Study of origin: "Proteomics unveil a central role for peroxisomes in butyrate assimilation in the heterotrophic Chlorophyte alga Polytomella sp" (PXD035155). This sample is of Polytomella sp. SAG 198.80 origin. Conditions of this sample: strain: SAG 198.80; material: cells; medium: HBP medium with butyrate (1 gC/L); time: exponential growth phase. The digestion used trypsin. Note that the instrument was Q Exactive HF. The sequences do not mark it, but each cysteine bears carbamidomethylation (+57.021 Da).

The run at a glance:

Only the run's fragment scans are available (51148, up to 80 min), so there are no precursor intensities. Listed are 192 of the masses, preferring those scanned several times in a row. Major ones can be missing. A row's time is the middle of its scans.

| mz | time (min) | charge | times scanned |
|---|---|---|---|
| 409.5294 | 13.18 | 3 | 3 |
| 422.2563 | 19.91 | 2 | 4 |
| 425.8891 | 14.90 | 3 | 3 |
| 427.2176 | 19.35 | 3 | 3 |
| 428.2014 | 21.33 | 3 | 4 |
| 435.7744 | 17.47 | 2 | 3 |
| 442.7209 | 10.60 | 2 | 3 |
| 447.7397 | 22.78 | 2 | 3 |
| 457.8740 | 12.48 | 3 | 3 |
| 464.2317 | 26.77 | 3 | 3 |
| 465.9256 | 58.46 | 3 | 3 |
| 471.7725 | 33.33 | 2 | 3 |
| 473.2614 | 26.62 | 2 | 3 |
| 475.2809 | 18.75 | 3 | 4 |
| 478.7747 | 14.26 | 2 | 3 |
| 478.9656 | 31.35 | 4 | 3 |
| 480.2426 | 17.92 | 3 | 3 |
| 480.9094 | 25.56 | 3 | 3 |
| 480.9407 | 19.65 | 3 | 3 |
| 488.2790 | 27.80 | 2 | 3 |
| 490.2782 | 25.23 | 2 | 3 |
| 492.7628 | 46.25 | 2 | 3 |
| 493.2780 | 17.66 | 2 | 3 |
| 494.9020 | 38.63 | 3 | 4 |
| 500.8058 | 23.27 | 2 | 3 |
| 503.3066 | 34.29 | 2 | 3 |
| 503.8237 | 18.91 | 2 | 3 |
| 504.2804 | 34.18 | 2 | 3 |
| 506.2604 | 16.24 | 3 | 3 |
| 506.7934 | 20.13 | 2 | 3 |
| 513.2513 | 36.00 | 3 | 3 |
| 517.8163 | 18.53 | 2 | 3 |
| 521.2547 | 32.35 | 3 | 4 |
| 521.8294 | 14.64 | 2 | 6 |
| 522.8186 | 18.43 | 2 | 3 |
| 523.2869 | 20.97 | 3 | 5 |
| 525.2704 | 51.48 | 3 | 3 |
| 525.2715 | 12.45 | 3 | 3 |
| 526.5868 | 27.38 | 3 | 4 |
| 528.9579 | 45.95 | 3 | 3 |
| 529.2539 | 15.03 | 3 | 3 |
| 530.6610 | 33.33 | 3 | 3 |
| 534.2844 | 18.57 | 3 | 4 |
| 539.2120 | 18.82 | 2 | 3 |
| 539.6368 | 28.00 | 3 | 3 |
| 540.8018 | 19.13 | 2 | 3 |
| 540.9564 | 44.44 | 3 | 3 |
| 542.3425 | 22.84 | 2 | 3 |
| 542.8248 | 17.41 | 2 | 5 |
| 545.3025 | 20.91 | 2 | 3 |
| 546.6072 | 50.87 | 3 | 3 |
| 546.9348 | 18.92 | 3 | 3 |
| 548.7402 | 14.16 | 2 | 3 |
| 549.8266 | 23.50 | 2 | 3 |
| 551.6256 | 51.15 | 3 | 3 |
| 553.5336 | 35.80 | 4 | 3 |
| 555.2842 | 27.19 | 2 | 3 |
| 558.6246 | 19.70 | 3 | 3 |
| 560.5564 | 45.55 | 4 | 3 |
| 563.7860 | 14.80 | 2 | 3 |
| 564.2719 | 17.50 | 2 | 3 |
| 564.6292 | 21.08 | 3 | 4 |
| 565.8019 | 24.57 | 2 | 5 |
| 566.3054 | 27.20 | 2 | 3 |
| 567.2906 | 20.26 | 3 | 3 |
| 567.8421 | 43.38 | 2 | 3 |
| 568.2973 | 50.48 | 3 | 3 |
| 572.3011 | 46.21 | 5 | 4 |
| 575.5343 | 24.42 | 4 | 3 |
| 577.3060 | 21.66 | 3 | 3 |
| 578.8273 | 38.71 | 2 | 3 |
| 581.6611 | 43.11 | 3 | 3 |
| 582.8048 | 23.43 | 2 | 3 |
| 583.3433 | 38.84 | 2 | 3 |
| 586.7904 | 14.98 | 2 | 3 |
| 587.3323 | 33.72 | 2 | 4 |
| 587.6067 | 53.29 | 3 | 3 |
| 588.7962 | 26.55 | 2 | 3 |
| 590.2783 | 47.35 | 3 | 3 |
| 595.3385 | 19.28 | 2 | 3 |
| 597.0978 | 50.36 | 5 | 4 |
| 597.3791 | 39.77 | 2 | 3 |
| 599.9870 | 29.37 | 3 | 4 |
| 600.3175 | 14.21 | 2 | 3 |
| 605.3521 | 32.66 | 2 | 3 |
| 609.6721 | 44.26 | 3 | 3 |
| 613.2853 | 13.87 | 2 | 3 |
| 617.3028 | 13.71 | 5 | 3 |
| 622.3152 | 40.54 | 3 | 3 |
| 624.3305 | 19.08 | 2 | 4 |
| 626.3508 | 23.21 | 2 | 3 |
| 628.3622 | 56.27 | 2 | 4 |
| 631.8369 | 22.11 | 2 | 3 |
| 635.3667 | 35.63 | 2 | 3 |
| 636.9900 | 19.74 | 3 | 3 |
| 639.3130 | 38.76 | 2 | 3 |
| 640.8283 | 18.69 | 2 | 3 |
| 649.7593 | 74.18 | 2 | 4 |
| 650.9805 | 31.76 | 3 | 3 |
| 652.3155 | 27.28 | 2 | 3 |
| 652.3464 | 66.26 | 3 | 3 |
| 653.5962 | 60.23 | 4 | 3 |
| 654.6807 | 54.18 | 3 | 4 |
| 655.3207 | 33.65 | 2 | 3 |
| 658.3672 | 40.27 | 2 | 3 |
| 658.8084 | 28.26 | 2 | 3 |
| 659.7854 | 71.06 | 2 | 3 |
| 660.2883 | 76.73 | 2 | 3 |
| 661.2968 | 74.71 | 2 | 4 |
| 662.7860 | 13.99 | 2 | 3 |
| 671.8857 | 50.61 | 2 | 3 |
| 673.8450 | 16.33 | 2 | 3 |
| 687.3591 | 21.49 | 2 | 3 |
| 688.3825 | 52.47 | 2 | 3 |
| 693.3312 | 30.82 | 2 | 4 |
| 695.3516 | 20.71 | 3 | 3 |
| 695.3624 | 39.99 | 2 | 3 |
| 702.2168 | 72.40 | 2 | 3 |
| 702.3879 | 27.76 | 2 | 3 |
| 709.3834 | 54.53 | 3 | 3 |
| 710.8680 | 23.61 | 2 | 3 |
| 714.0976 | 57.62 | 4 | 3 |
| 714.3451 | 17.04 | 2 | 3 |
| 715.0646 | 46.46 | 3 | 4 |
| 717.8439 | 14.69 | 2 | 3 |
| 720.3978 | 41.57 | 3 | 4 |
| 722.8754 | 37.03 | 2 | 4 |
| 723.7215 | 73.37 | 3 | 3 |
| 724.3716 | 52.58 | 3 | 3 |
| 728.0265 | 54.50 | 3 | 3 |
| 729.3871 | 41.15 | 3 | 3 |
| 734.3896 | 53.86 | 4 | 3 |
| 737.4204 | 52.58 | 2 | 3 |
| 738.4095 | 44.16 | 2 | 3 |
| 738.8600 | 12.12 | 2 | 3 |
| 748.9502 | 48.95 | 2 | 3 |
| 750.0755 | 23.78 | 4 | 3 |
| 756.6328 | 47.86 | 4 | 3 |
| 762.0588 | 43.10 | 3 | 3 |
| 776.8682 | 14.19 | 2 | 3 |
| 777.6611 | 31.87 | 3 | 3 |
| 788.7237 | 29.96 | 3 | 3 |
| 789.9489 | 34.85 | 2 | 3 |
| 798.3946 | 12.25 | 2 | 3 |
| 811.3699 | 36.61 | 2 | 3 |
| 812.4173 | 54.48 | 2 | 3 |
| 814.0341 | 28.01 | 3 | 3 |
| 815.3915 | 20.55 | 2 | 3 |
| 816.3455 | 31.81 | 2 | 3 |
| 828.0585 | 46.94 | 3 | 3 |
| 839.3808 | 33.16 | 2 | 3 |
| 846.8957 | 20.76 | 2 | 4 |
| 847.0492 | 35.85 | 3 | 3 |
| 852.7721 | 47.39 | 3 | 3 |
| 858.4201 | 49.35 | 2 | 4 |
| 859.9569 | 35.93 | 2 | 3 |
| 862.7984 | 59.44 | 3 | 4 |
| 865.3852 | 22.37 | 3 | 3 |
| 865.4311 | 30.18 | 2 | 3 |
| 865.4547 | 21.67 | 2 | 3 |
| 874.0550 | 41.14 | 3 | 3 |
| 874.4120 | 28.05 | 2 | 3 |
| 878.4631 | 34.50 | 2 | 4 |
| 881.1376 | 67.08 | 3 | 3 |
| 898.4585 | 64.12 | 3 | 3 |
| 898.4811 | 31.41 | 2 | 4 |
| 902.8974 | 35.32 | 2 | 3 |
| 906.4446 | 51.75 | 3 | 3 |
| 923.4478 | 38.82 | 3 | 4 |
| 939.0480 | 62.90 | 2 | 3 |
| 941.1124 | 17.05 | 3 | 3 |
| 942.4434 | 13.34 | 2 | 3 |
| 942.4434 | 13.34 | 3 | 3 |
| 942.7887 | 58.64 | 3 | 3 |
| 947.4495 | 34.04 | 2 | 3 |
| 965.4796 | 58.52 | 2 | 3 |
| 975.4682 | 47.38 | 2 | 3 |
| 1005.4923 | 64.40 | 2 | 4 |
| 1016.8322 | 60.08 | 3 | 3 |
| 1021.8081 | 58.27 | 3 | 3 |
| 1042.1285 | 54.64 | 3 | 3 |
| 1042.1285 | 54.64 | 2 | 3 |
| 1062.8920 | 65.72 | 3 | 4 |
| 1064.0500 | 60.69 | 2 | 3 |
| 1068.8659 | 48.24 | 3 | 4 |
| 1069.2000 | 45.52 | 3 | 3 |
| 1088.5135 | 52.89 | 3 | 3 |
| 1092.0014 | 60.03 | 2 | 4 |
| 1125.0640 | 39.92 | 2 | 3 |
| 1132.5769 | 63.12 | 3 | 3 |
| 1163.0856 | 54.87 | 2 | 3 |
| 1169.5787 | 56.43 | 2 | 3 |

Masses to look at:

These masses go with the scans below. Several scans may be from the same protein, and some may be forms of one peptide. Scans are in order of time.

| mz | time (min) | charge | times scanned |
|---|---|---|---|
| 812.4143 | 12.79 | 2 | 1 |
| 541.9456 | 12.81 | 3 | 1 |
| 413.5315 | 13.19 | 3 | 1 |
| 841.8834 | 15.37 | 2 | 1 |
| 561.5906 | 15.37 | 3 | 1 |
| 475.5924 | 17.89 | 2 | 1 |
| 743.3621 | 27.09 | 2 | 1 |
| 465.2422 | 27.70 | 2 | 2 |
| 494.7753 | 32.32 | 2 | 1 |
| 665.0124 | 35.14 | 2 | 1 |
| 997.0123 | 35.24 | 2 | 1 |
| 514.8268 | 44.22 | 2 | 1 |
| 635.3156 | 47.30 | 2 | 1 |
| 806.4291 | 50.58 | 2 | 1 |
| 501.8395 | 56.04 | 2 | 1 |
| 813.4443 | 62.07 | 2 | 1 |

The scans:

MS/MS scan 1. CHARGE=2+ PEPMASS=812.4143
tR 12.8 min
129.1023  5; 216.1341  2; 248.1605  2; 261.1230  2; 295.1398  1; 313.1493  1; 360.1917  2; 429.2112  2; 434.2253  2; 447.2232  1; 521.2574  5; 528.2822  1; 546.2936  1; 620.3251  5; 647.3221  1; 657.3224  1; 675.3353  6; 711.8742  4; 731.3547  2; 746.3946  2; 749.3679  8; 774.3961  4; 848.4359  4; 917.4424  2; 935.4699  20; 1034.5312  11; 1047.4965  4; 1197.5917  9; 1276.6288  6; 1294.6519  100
Peptide call: NSKPYVSVEVSGETK
Assignment confidence: 99%
Fragment ions:
  129.1023 y1-H2O
  216.1341 int SK
  248.1605 y2
  261.1230 int PY
  313.1493 b3-NH3
  360.1917 int PYV
  434.2253 y4
  447.2232 int PYVS
  521.2574 y5
  546.2936 int PYVSV
  620.3251 y6
  675.3353 int PYVSVE
  711.8742 y13++
  731.3547 y7-H2O
  746.3946 y14-H2O++
  749.3679 y7
  848.4359 y8
  935.4699 y9
  1034.5312 y10
  1197.5917 y11
  1276.6288 y12-H2O
  1294.6519 y12

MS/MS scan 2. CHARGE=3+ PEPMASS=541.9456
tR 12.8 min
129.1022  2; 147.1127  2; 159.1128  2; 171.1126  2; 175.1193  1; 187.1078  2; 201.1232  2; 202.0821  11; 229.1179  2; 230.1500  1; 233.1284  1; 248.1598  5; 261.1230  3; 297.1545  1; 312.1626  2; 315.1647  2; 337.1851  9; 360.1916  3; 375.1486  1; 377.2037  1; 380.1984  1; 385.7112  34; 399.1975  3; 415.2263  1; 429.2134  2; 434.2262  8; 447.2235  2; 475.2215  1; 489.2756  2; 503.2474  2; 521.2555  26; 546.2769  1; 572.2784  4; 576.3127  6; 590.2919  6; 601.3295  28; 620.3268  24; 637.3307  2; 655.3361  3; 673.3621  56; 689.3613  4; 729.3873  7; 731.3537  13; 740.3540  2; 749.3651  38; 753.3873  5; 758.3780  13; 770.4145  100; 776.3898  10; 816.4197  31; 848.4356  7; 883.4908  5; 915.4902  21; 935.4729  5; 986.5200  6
Same neutral mass as scan 1, at another charge and at about the same time. Recurring here: scan 1's y2, y4, y5, y6, y7, y8 and y9.
Peptide call: NSKPYVSVEVSGETK
Assignment confidence: 99%
Fragment ions:
  129.1022 y1-H2O
  147.1127 y1
  202.0821 b2
  230.1500 y2-H2O
  248.1598 y2
  312.1626 b3-H2O
  360.1916 int PYV
  375.1486 int SGET
  377.2037 y3
  434.2262 y4
  447.2235 int PYVS
  503.2474 y5-H2O
  521.2555 y5
  572.2784 b5-H2O
  590.2919 b5
  620.3268 y6
  689.3613 b6
  731.3537 y7-H2O
  749.3651 y7
  758.3780 b7-H2O
  776.3898 b7
  848.4356 y8
  935.4729 y9

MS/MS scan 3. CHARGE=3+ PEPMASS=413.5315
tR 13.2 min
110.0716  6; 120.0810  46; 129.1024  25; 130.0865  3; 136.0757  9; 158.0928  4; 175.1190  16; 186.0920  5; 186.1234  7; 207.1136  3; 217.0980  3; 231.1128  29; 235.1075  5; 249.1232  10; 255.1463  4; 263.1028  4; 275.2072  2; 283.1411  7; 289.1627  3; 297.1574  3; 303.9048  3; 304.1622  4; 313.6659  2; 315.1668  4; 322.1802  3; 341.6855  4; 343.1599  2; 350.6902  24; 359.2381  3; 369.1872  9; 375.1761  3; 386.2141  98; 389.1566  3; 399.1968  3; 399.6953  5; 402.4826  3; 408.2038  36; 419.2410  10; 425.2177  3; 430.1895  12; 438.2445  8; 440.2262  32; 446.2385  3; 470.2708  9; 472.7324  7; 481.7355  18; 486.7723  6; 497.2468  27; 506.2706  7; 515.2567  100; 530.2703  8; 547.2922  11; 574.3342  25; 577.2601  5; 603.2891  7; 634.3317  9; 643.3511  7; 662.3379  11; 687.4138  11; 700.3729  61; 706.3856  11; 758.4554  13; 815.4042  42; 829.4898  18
Peptide call: EFFDGKEPNR
Assignment confidence: 99%
Fragment ions:
  120.0810 imm. F
  158.0928 y1-NH3
  175.1190 y1
  186.1234 int GK
  235.1075 int FD-CO
  249.1232 a2
  263.1028 int FD
  289.1627 y2
  297.1574 int GKE-H2O
  313.6659 y5-NH3++
  315.1668 int GKE
  322.1802 y5++
  341.6855 y6-H2O++
  350.6902 y6++
  369.1872 y3-NH3
  386.2141 y3
  399.1968 y7-H2O++
  408.2038 y7++
  430.1895 int DGKE
  472.7324 y8-H2O++
  481.7355 y8++
  497.2468 y4-H2O
  515.2567 y4
  643.3511 y5
  700.3729 y6
  815.4042 y7

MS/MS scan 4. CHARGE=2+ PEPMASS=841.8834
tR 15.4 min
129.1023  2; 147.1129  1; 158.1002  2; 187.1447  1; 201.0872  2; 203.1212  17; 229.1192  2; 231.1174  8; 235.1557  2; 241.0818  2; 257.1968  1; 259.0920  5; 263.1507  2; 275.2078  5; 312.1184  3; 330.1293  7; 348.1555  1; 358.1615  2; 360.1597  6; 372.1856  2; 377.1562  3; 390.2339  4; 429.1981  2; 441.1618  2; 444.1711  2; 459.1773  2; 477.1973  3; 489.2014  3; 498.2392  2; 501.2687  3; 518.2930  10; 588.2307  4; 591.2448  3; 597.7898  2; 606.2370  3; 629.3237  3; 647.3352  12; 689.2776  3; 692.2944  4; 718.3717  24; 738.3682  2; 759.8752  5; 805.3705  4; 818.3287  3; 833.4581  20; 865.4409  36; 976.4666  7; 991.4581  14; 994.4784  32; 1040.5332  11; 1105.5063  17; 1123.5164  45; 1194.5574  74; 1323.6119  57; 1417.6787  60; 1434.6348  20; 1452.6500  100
Peptide call: MVEEAEEFAEQDKK
Assignment confidence: 99%
Fragment ions:
  129.1023 y1-H2O
  147.1129 y1
  201.0872 int EA
  203.1212 a2
  229.1192 int VE
  231.1174 b2
  241.0818 int EE-H2O
  257.1968 y2-H2O
  259.0920 int EE
  275.2078 y2
  312.1184 int EEA-H2O
  330.1293 int EEA
  348.1555 int EFA
  358.1615 int VEE
  360.1597 b3
  372.1856 int QDK
  390.2339 y3
  429.1981 int VEEA
  444.1711 int AEQD
  477.1973 int AEEF
  489.2014 b4
  501.2687 y4-NH3
  518.2930 y4
  597.7898 y10++
  629.3237 y5-H2O
  647.3352 y5
  689.2776 b6
  718.3717 y6
  818.3287 b7
  865.4409 y7
  976.4666 y8-H2O
  994.4784 y8
  1105.5063 y9-H2O
  1123.5164 y9
  1194.5574 y10
  1323.6119 y11
  1434.6348 y12-H2O
  1452.6500 y12

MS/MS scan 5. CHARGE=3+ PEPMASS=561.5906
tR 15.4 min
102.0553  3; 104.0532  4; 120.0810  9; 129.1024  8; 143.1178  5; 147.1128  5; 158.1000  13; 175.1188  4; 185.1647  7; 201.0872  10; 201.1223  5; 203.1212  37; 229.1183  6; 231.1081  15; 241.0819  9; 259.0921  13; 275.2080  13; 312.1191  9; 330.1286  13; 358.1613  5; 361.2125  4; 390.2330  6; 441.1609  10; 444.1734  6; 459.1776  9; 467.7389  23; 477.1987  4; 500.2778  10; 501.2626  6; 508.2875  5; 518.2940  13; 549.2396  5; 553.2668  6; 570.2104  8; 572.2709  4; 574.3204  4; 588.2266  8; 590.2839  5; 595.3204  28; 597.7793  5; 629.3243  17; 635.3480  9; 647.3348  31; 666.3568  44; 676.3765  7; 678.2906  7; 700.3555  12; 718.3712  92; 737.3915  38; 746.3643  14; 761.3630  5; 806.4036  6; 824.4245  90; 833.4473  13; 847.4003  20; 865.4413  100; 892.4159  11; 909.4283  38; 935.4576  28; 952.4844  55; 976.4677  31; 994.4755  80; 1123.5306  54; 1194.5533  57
The same neutral mass as scan 4, in a different charge state and at about the same time. Shared peaks include scan 4's y4, y5, y6, y7, y8, y9, y10 and y10++.
Peptide call: MVEEAEEFAEQDKK
Assignment confidence: 99%
Fragment ions:
  102.0553 imm. E
  104.0532 imm. M
  120.0810 imm. F
  129.1024 y1-H2O
  147.1128 y1
  201.0872 int EA
  201.1223 int VE-CO
  203.1212 a2
  229.1183 int VE
  241.0819 int EE-H2O
  259.0921 int EE
  275.2080 y2
  312.1191 int EEA-H2O
  330.1286 int EEA
  358.1613 int VEE
  390.2330 y3
  444.1734 int AEQD
  477.1987 int AEEF
  500.2778 y4-H2O
  501.2626 y4-NH3
  518.2940 y4
  553.2668 y9-H2O++
  597.7793 y10++
  629.3243 y5-H2O
  647.3348 y5
  700.3555 y6-H2O
  718.3712 y6
  865.4413 y7
  976.4677 y8-H2O
  994.4755 y8
  1123.5306 y9
  1194.5533 y10

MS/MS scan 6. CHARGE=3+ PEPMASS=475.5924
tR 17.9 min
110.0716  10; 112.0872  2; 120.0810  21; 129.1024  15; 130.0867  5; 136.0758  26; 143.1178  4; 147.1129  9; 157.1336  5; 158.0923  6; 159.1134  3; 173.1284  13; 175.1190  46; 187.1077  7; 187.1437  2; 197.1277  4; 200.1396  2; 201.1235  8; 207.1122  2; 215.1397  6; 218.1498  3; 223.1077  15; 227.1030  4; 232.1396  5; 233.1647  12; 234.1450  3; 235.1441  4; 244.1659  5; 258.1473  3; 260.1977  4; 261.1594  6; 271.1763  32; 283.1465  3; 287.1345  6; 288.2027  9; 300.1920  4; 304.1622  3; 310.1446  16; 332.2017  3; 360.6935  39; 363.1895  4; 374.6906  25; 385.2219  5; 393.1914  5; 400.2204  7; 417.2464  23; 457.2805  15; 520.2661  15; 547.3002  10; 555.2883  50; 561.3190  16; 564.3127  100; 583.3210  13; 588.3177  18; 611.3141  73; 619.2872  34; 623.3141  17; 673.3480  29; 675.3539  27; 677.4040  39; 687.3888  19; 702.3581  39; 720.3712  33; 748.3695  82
Peptide call: LDRPEHLFIER
Assignment confidence: 99%
Fragment ions:
  110.0716 imm. H
  112.0872 imm. R-NH3
  120.0810 imm. F
  158.0923 y1-NH3
  175.1190 y1
  201.1235 a2
  227.1030 int PE
  233.1647 int LF-CO
  261.1594 int LF
  287.1345 y2-NH3
  304.1622 y2
  374.6906 b6++
  385.2219 b3
  400.2204 y3-NH3
  417.2464 y3
  520.2661 int RPEH
  561.3190 b9++
  564.3127 y4
  583.3210 a5
  611.3141 b5
  677.4040 y5
  748.3695 b6

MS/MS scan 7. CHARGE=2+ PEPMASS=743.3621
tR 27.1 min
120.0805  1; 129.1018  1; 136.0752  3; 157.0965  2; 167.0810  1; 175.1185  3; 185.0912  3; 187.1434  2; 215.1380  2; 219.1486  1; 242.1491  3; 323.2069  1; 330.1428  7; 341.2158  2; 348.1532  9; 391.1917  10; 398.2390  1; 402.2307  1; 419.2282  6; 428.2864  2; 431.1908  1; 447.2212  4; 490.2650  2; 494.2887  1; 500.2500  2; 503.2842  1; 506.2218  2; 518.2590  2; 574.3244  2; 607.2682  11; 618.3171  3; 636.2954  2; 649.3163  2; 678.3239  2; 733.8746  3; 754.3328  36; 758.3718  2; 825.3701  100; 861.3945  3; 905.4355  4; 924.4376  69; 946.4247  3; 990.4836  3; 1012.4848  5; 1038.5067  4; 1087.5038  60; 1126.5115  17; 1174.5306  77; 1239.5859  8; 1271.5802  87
Peptide call: ITPSYVAFTDSER
Assignment confidence: 99%
Fragment ions:
  120.0805 imm. F
  136.0752 imm. Y
  157.0965 int PS-CO
  167.0810 int PS-H2O
  175.1185 y1
  185.0912 int PS
  187.1434 a2
  215.1380 b2
  330.1428 int PSY-H2O
  348.1532 int PSY
  391.1917 y3
  419.2282 int VAFT
  447.2212 int PSYV
  506.2218 y4
  518.2590 int PSYVA
  607.2682 y5
  636.2954 y11++
  754.3328 y6
  825.3701 y7
  924.4376 y8
  1087.5038 y9
  1174.5306 y10
  1271.5802 y11

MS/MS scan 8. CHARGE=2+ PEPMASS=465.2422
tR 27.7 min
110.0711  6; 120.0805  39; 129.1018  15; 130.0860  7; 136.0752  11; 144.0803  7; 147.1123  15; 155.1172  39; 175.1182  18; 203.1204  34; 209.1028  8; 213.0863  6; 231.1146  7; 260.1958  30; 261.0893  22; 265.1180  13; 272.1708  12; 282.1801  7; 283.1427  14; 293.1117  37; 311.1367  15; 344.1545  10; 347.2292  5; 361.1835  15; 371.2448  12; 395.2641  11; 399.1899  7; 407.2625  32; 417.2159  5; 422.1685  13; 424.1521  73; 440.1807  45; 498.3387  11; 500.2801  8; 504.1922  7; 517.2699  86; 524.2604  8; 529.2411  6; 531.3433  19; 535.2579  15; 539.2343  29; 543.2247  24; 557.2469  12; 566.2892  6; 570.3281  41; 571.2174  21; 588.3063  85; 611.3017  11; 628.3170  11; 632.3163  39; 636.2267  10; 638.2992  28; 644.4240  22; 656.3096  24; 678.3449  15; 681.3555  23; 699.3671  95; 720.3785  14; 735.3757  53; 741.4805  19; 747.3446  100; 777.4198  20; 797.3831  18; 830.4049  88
Peptide call: VMEYFIK
Assignment confidence: 99%
Fragment ions:
  120.0805 imm. F
  129.1018 y1-H2O
  130.0860 y1-NH3
  136.0752 imm. Y
  147.1123 y1
  203.1204 a2
  231.1146 b2
  260.1958 y2
  407.2625 y3
  422.1685 int EYF-H2O
  424.1521 int MEY
  440.1807 int EYF
  570.3281 y4
  571.2174 int MEYF
  681.3555 y5-H2O
  699.3671 y5
  830.4049 y6

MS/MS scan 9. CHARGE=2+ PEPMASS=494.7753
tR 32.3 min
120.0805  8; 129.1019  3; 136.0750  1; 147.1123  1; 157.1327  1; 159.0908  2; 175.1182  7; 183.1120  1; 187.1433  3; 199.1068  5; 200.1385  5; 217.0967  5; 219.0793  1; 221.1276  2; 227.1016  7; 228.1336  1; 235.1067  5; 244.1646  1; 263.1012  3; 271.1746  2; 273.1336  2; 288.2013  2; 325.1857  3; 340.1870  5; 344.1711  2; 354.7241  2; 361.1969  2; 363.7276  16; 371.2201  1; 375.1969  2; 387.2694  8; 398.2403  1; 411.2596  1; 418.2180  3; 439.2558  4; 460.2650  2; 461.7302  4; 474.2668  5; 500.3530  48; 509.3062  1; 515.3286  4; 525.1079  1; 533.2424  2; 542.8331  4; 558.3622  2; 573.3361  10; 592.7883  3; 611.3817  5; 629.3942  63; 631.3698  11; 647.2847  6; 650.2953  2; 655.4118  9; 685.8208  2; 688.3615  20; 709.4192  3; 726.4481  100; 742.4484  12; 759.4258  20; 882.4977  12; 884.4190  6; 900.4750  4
Peptide call: FDPELVIR
Assignment confidence: 99%
Fragment ions:
  120.0805 imm. F
  175.1182 y1
  199.1068 int PE-CO
  227.1016 int PE
  235.1067 a2
  263.1012 b2
  271.1746 y2-NH3
  288.2013 y2
  340.1870 int PEL
  354.7241 y6-H2O++
  363.7276 y6++
  387.2694 y3
  439.2558 int PELV
  500.3530 y4
  611.3817 y5-H2O
  629.3942 y5
  709.4192 y6-NH3
  726.4481 y6

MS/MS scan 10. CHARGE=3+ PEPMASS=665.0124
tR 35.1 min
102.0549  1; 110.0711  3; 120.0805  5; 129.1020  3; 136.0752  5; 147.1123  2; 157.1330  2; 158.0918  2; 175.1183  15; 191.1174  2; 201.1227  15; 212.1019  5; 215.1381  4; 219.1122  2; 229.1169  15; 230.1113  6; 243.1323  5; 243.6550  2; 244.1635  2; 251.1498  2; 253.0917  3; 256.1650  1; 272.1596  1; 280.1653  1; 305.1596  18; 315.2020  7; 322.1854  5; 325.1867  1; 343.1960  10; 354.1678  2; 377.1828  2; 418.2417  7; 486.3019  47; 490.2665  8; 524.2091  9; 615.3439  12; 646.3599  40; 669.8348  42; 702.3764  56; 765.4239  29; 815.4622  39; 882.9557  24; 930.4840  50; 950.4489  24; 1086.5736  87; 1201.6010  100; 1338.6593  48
Peptide call: VEIEALHDGVDLSEPLTR
Assignment confidence: 99%
Fragment ions:
  102.0549 imm. E
  110.0711 imm. H
  158.0918 y1-NH3
  175.1183 y1
  201.1227 a2
  215.1381 int LT
  229.1169 b2
  243.1323 int EI
  243.6550 y4++
  251.1498 int LH
  253.0917 int HD
  322.1854 int ALH
  486.3019 y4
  615.3439 y5
  669.8348 y12++
  702.3764 y6
  815.4622 y7
  882.9557 y16++
  930.4840 y8
  1086.5736 y10
  1201.6010 y11
  1338.6593 y12

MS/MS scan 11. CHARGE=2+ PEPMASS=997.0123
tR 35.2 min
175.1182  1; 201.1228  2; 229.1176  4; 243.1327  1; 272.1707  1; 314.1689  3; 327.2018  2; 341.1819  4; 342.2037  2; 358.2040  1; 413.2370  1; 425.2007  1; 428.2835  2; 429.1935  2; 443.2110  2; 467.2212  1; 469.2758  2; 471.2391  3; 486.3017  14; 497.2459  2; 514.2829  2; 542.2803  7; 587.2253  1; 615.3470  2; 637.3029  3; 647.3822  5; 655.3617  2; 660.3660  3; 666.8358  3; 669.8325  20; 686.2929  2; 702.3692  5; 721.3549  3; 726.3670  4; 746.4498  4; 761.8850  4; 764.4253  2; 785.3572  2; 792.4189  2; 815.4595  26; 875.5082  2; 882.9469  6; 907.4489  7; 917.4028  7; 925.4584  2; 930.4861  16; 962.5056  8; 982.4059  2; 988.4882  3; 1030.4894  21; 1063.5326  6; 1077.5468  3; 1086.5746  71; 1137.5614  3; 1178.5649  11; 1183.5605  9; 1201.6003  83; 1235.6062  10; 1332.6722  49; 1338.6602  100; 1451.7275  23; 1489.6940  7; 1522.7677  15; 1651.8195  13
The same neutral mass as scan 10, at another charge and at about the same time. Shared peaks include scan 10's y6, y7, y8, y10, y11, y12, y12++ and y16++.
Peptide call: VEIEALHDGVDLSEPLTR
Assignment confidence: 99%
Fragment ions:
  175.1182 y1
  201.1228 a2
  229.1176 b2
  243.1327 int EI
  314.1689 int IEA
  342.2037 b3
  443.2110 int EIEA
  469.2758 y4-NH3
  471.2391 b4
  486.3017 y4
  514.2829 a5
  542.2803 b5
  615.3470 y5
  655.3617 b6
  669.8325 y12++
  702.3692 y6
  726.3670 y13++
  761.8850 y14++
  764.4253 a7
  792.4189 b7
  815.4595 y7
  882.9469 y16++
  907.4489 b8
  930.4861 y8
  988.4882 p-NH3++
  1063.5326 b10
  1086.5746 y10
  1178.5649 b11
  1201.6003 y11
  1338.6602 y12
  1451.7275 y13
  1522.7677 y14
  1651.8195 y15

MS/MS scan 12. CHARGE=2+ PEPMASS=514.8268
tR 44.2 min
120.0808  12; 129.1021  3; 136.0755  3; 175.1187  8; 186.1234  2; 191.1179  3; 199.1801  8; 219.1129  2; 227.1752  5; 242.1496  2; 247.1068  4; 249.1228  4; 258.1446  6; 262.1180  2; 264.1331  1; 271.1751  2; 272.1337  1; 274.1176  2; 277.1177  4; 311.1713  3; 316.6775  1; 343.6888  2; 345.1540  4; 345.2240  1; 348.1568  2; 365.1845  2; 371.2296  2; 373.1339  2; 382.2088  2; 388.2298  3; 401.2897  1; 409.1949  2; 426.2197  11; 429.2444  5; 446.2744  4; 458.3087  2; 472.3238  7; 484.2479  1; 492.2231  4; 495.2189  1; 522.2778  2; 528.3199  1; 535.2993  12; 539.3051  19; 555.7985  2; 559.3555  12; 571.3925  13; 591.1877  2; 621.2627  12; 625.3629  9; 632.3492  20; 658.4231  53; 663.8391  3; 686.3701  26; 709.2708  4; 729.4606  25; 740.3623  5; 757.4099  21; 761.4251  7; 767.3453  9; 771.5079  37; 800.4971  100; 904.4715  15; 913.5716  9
Peptide call: SGLLSVALLR
Assignment confidence: 99%
Fragment ions:
  175.1187 y1
  258.1446 b3
  271.1751 y2-NH3
  371.2296 b4
  401.2897 y3
  472.3238 y4
  571.3925 y5
  658.4231 y6
  771.5079 y7
Another precursor seems to contribute: LLAGLLTGIR (2+), giving b2 227.1752, y3 345.2240, y4 446.2744, y5 559.3555, y7 729.4606, y8 800.4971

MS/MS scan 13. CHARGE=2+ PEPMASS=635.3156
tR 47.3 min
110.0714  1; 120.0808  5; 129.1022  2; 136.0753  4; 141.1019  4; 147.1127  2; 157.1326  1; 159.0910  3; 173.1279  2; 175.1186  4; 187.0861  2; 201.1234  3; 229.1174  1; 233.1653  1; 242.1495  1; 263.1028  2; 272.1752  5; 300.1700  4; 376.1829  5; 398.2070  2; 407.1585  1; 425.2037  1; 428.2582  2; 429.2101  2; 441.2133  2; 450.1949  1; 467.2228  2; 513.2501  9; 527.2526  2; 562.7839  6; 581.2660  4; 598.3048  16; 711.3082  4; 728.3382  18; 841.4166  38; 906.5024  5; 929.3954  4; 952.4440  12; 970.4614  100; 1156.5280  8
Peptide call: LWELFNYER
Assignment confidence: 99%
Fragment ions:
  120.0808 imm. F
  136.0753 imm. Y
  159.0910 imm. W
  175.1186 y1
  272.1752 a2
  300.1700 b2
  429.2101 b3
  450.1949 y3-NH3
  467.2228 y3
  581.2660 y4
  711.3082 y5-NH3
  728.3382 y5
  841.4166 y6
  952.4440 y7-H2O
  970.4614 y7
  1156.5280 y8

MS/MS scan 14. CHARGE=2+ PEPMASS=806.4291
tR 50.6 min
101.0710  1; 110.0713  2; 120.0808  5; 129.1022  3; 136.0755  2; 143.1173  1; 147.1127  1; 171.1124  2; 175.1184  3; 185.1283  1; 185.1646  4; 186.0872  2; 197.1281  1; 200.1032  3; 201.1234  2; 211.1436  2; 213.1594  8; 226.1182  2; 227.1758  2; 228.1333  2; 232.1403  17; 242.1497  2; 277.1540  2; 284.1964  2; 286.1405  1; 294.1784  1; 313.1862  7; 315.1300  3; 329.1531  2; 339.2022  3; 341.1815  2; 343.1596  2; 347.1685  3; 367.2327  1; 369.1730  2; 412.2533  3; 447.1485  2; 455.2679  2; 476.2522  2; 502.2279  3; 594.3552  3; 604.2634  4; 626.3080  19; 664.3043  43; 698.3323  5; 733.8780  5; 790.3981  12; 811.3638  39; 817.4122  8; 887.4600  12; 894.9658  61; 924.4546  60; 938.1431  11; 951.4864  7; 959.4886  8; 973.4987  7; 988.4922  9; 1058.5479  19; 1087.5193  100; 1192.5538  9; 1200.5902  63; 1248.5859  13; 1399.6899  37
Peptide call: VLAQLYLFPYGN(+0.98)GR
Assignment confidence: 98%
Fragment ions:
  101.0710 imm. Q
  120.0808 imm. F
  136.0755 imm. Y
  175.1184 y1
  185.1283 int LA
  185.1646 a2
  200.1032 int AQ
  213.1594 b2
  232.1403 y2
  242.1497 int QL
  277.1540 int LY
  284.1964 b3
  313.1862 int LAQ
  329.1531 y3-H2O
  347.1685 y3
  412.2533 b4
  476.2522 int AQLY
  664.3043 y6
  811.3638 y7
  924.4546 y8
  1087.5193 y9
  1200.5902 y10
  1399.6899 y12

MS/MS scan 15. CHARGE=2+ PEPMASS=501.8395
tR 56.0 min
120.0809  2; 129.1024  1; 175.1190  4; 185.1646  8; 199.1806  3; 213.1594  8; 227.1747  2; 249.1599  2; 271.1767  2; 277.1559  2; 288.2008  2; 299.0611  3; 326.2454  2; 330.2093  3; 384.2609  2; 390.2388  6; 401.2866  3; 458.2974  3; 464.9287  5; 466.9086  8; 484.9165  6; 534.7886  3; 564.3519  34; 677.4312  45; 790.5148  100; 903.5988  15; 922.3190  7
Peptide call: VLLLYLLR
Assignment confidence: 99%
Fragment ions:
  175.1190 y1
  185.1646 a2
  199.1806 int LL-CO
  213.1594 b2
  227.1747 int LL
  249.1599 int LY-CO
  271.1767 y2-NH3
  277.1559 int LY
  288.2008 y2
  326.2454 b3
  384.2609 y3-NH3
  390.2388 int LLY
  401.2866 y3
  564.3519 y4
  677.4312 y5
  790.5148 y6
  903.5988 y7

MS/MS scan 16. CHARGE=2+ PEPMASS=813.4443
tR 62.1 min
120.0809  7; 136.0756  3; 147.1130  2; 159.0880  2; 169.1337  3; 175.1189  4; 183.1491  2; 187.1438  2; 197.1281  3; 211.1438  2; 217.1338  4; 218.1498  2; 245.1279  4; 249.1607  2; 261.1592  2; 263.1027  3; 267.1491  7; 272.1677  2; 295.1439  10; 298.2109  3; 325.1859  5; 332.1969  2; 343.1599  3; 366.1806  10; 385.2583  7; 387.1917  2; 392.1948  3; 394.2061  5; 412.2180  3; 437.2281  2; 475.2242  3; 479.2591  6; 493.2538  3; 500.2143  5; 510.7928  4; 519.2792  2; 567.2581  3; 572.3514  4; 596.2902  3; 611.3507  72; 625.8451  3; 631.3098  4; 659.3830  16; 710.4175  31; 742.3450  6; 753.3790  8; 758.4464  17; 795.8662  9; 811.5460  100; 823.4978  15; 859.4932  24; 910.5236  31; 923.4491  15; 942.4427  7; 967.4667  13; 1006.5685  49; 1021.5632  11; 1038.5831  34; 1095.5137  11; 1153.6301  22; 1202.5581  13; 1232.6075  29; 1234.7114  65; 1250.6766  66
Peptide call: FDIPFFTVSGIQVR
Assignment confidence: 90%
Fragment ions:
  120.0809 imm. F
  175.1189 y1
  263.1027 b2
  392.1948 int PFF
  572.3514 y5
  625.8451 y11++
  659.3830 y6
  758.4464 y7
  859.4932 y8
  1006.5685 y9
  1153.6301 y10
  1250.6766 y11

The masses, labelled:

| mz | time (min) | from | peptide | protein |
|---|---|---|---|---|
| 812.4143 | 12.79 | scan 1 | NSKPYVSVEVSGETK | Uncharacterized protein (A0A7S0UZ16) |
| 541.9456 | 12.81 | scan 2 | NSKPYVSVEVSGETK | Uncharacterized protein (A0A7S0UZ16) |
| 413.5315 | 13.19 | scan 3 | EFFDGKEPNR | Uncharacterized protein (A0A7S0UZ16) |
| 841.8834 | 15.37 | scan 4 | MVEEAEEFAEQDKK | Uncharacterized protein (A0A7S0UZ16) |
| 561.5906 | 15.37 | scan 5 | MVEEAEEFAEQDKK | Uncharacterized protein (A0A7S0UZ16) |
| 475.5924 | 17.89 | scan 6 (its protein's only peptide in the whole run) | LDRPEHLFIER | Uncharacterized protein (A0A7S0UJL2) (rests on one peptide) |
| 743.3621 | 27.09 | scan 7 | ITPSYVAFTDSER | Uncharacterized protein (A0A7S0UZ16) |
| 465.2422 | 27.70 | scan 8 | VMEYFIK | Uncharacterized protein (A0A7S0UZ16) |
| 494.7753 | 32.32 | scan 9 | FDPELVIR | 5'-nucleotidase (A0A7S0YRY2) |
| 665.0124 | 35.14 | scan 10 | VEIEALHDGVDLSEPLTR | Uncharacterized protein (A0A7S0UZ16) |
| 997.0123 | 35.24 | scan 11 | VEIEALHDGVDLSEPLTR | Uncharacterized protein (A0A7S0UZ16) |
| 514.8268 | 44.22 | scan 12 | SGLLSVALLR | Peroxisomal membrane protein PEX16 (A0A7S0UNT7) |
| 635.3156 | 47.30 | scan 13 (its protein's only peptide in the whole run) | LWELFNYER | Sin3 C-terminal domain-containing protein (A0A7S0V1N1) (rests on one peptide) |
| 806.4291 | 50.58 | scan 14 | VLAQLYLFPYGN(+0.98)GR | nad5 |
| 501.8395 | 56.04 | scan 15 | VLLLYLLR | Peroxisomal membrane protein PEX16 (A0A7S0UNT7) |
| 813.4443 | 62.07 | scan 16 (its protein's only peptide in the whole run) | FDIPFFTVSGIQVR | MHD domain-containing protein (A0A7S0V4I6) (rests on one peptide) |

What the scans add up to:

- Scans 1, 2, 3, 4, 5, 7, 8, 10 and 11: 6 peptides of Uncharacterized protein (PPAR00522_LOCUS9605, A0A7S0UZ16, Polytomella parva). These scans cover residues 62-74, 123-137, 261-267, 306-323, 376-385 and 542-555 of its 653 residues.
- Scans 12 and 15: 2 peptides of Peroxisomal membrane protein PEX16 (PPAR00522_LOCUS1542, A0A7S0UNT7, Polytomella parva). These scans cover residues 22-31 and 55-62 of its 113 residues.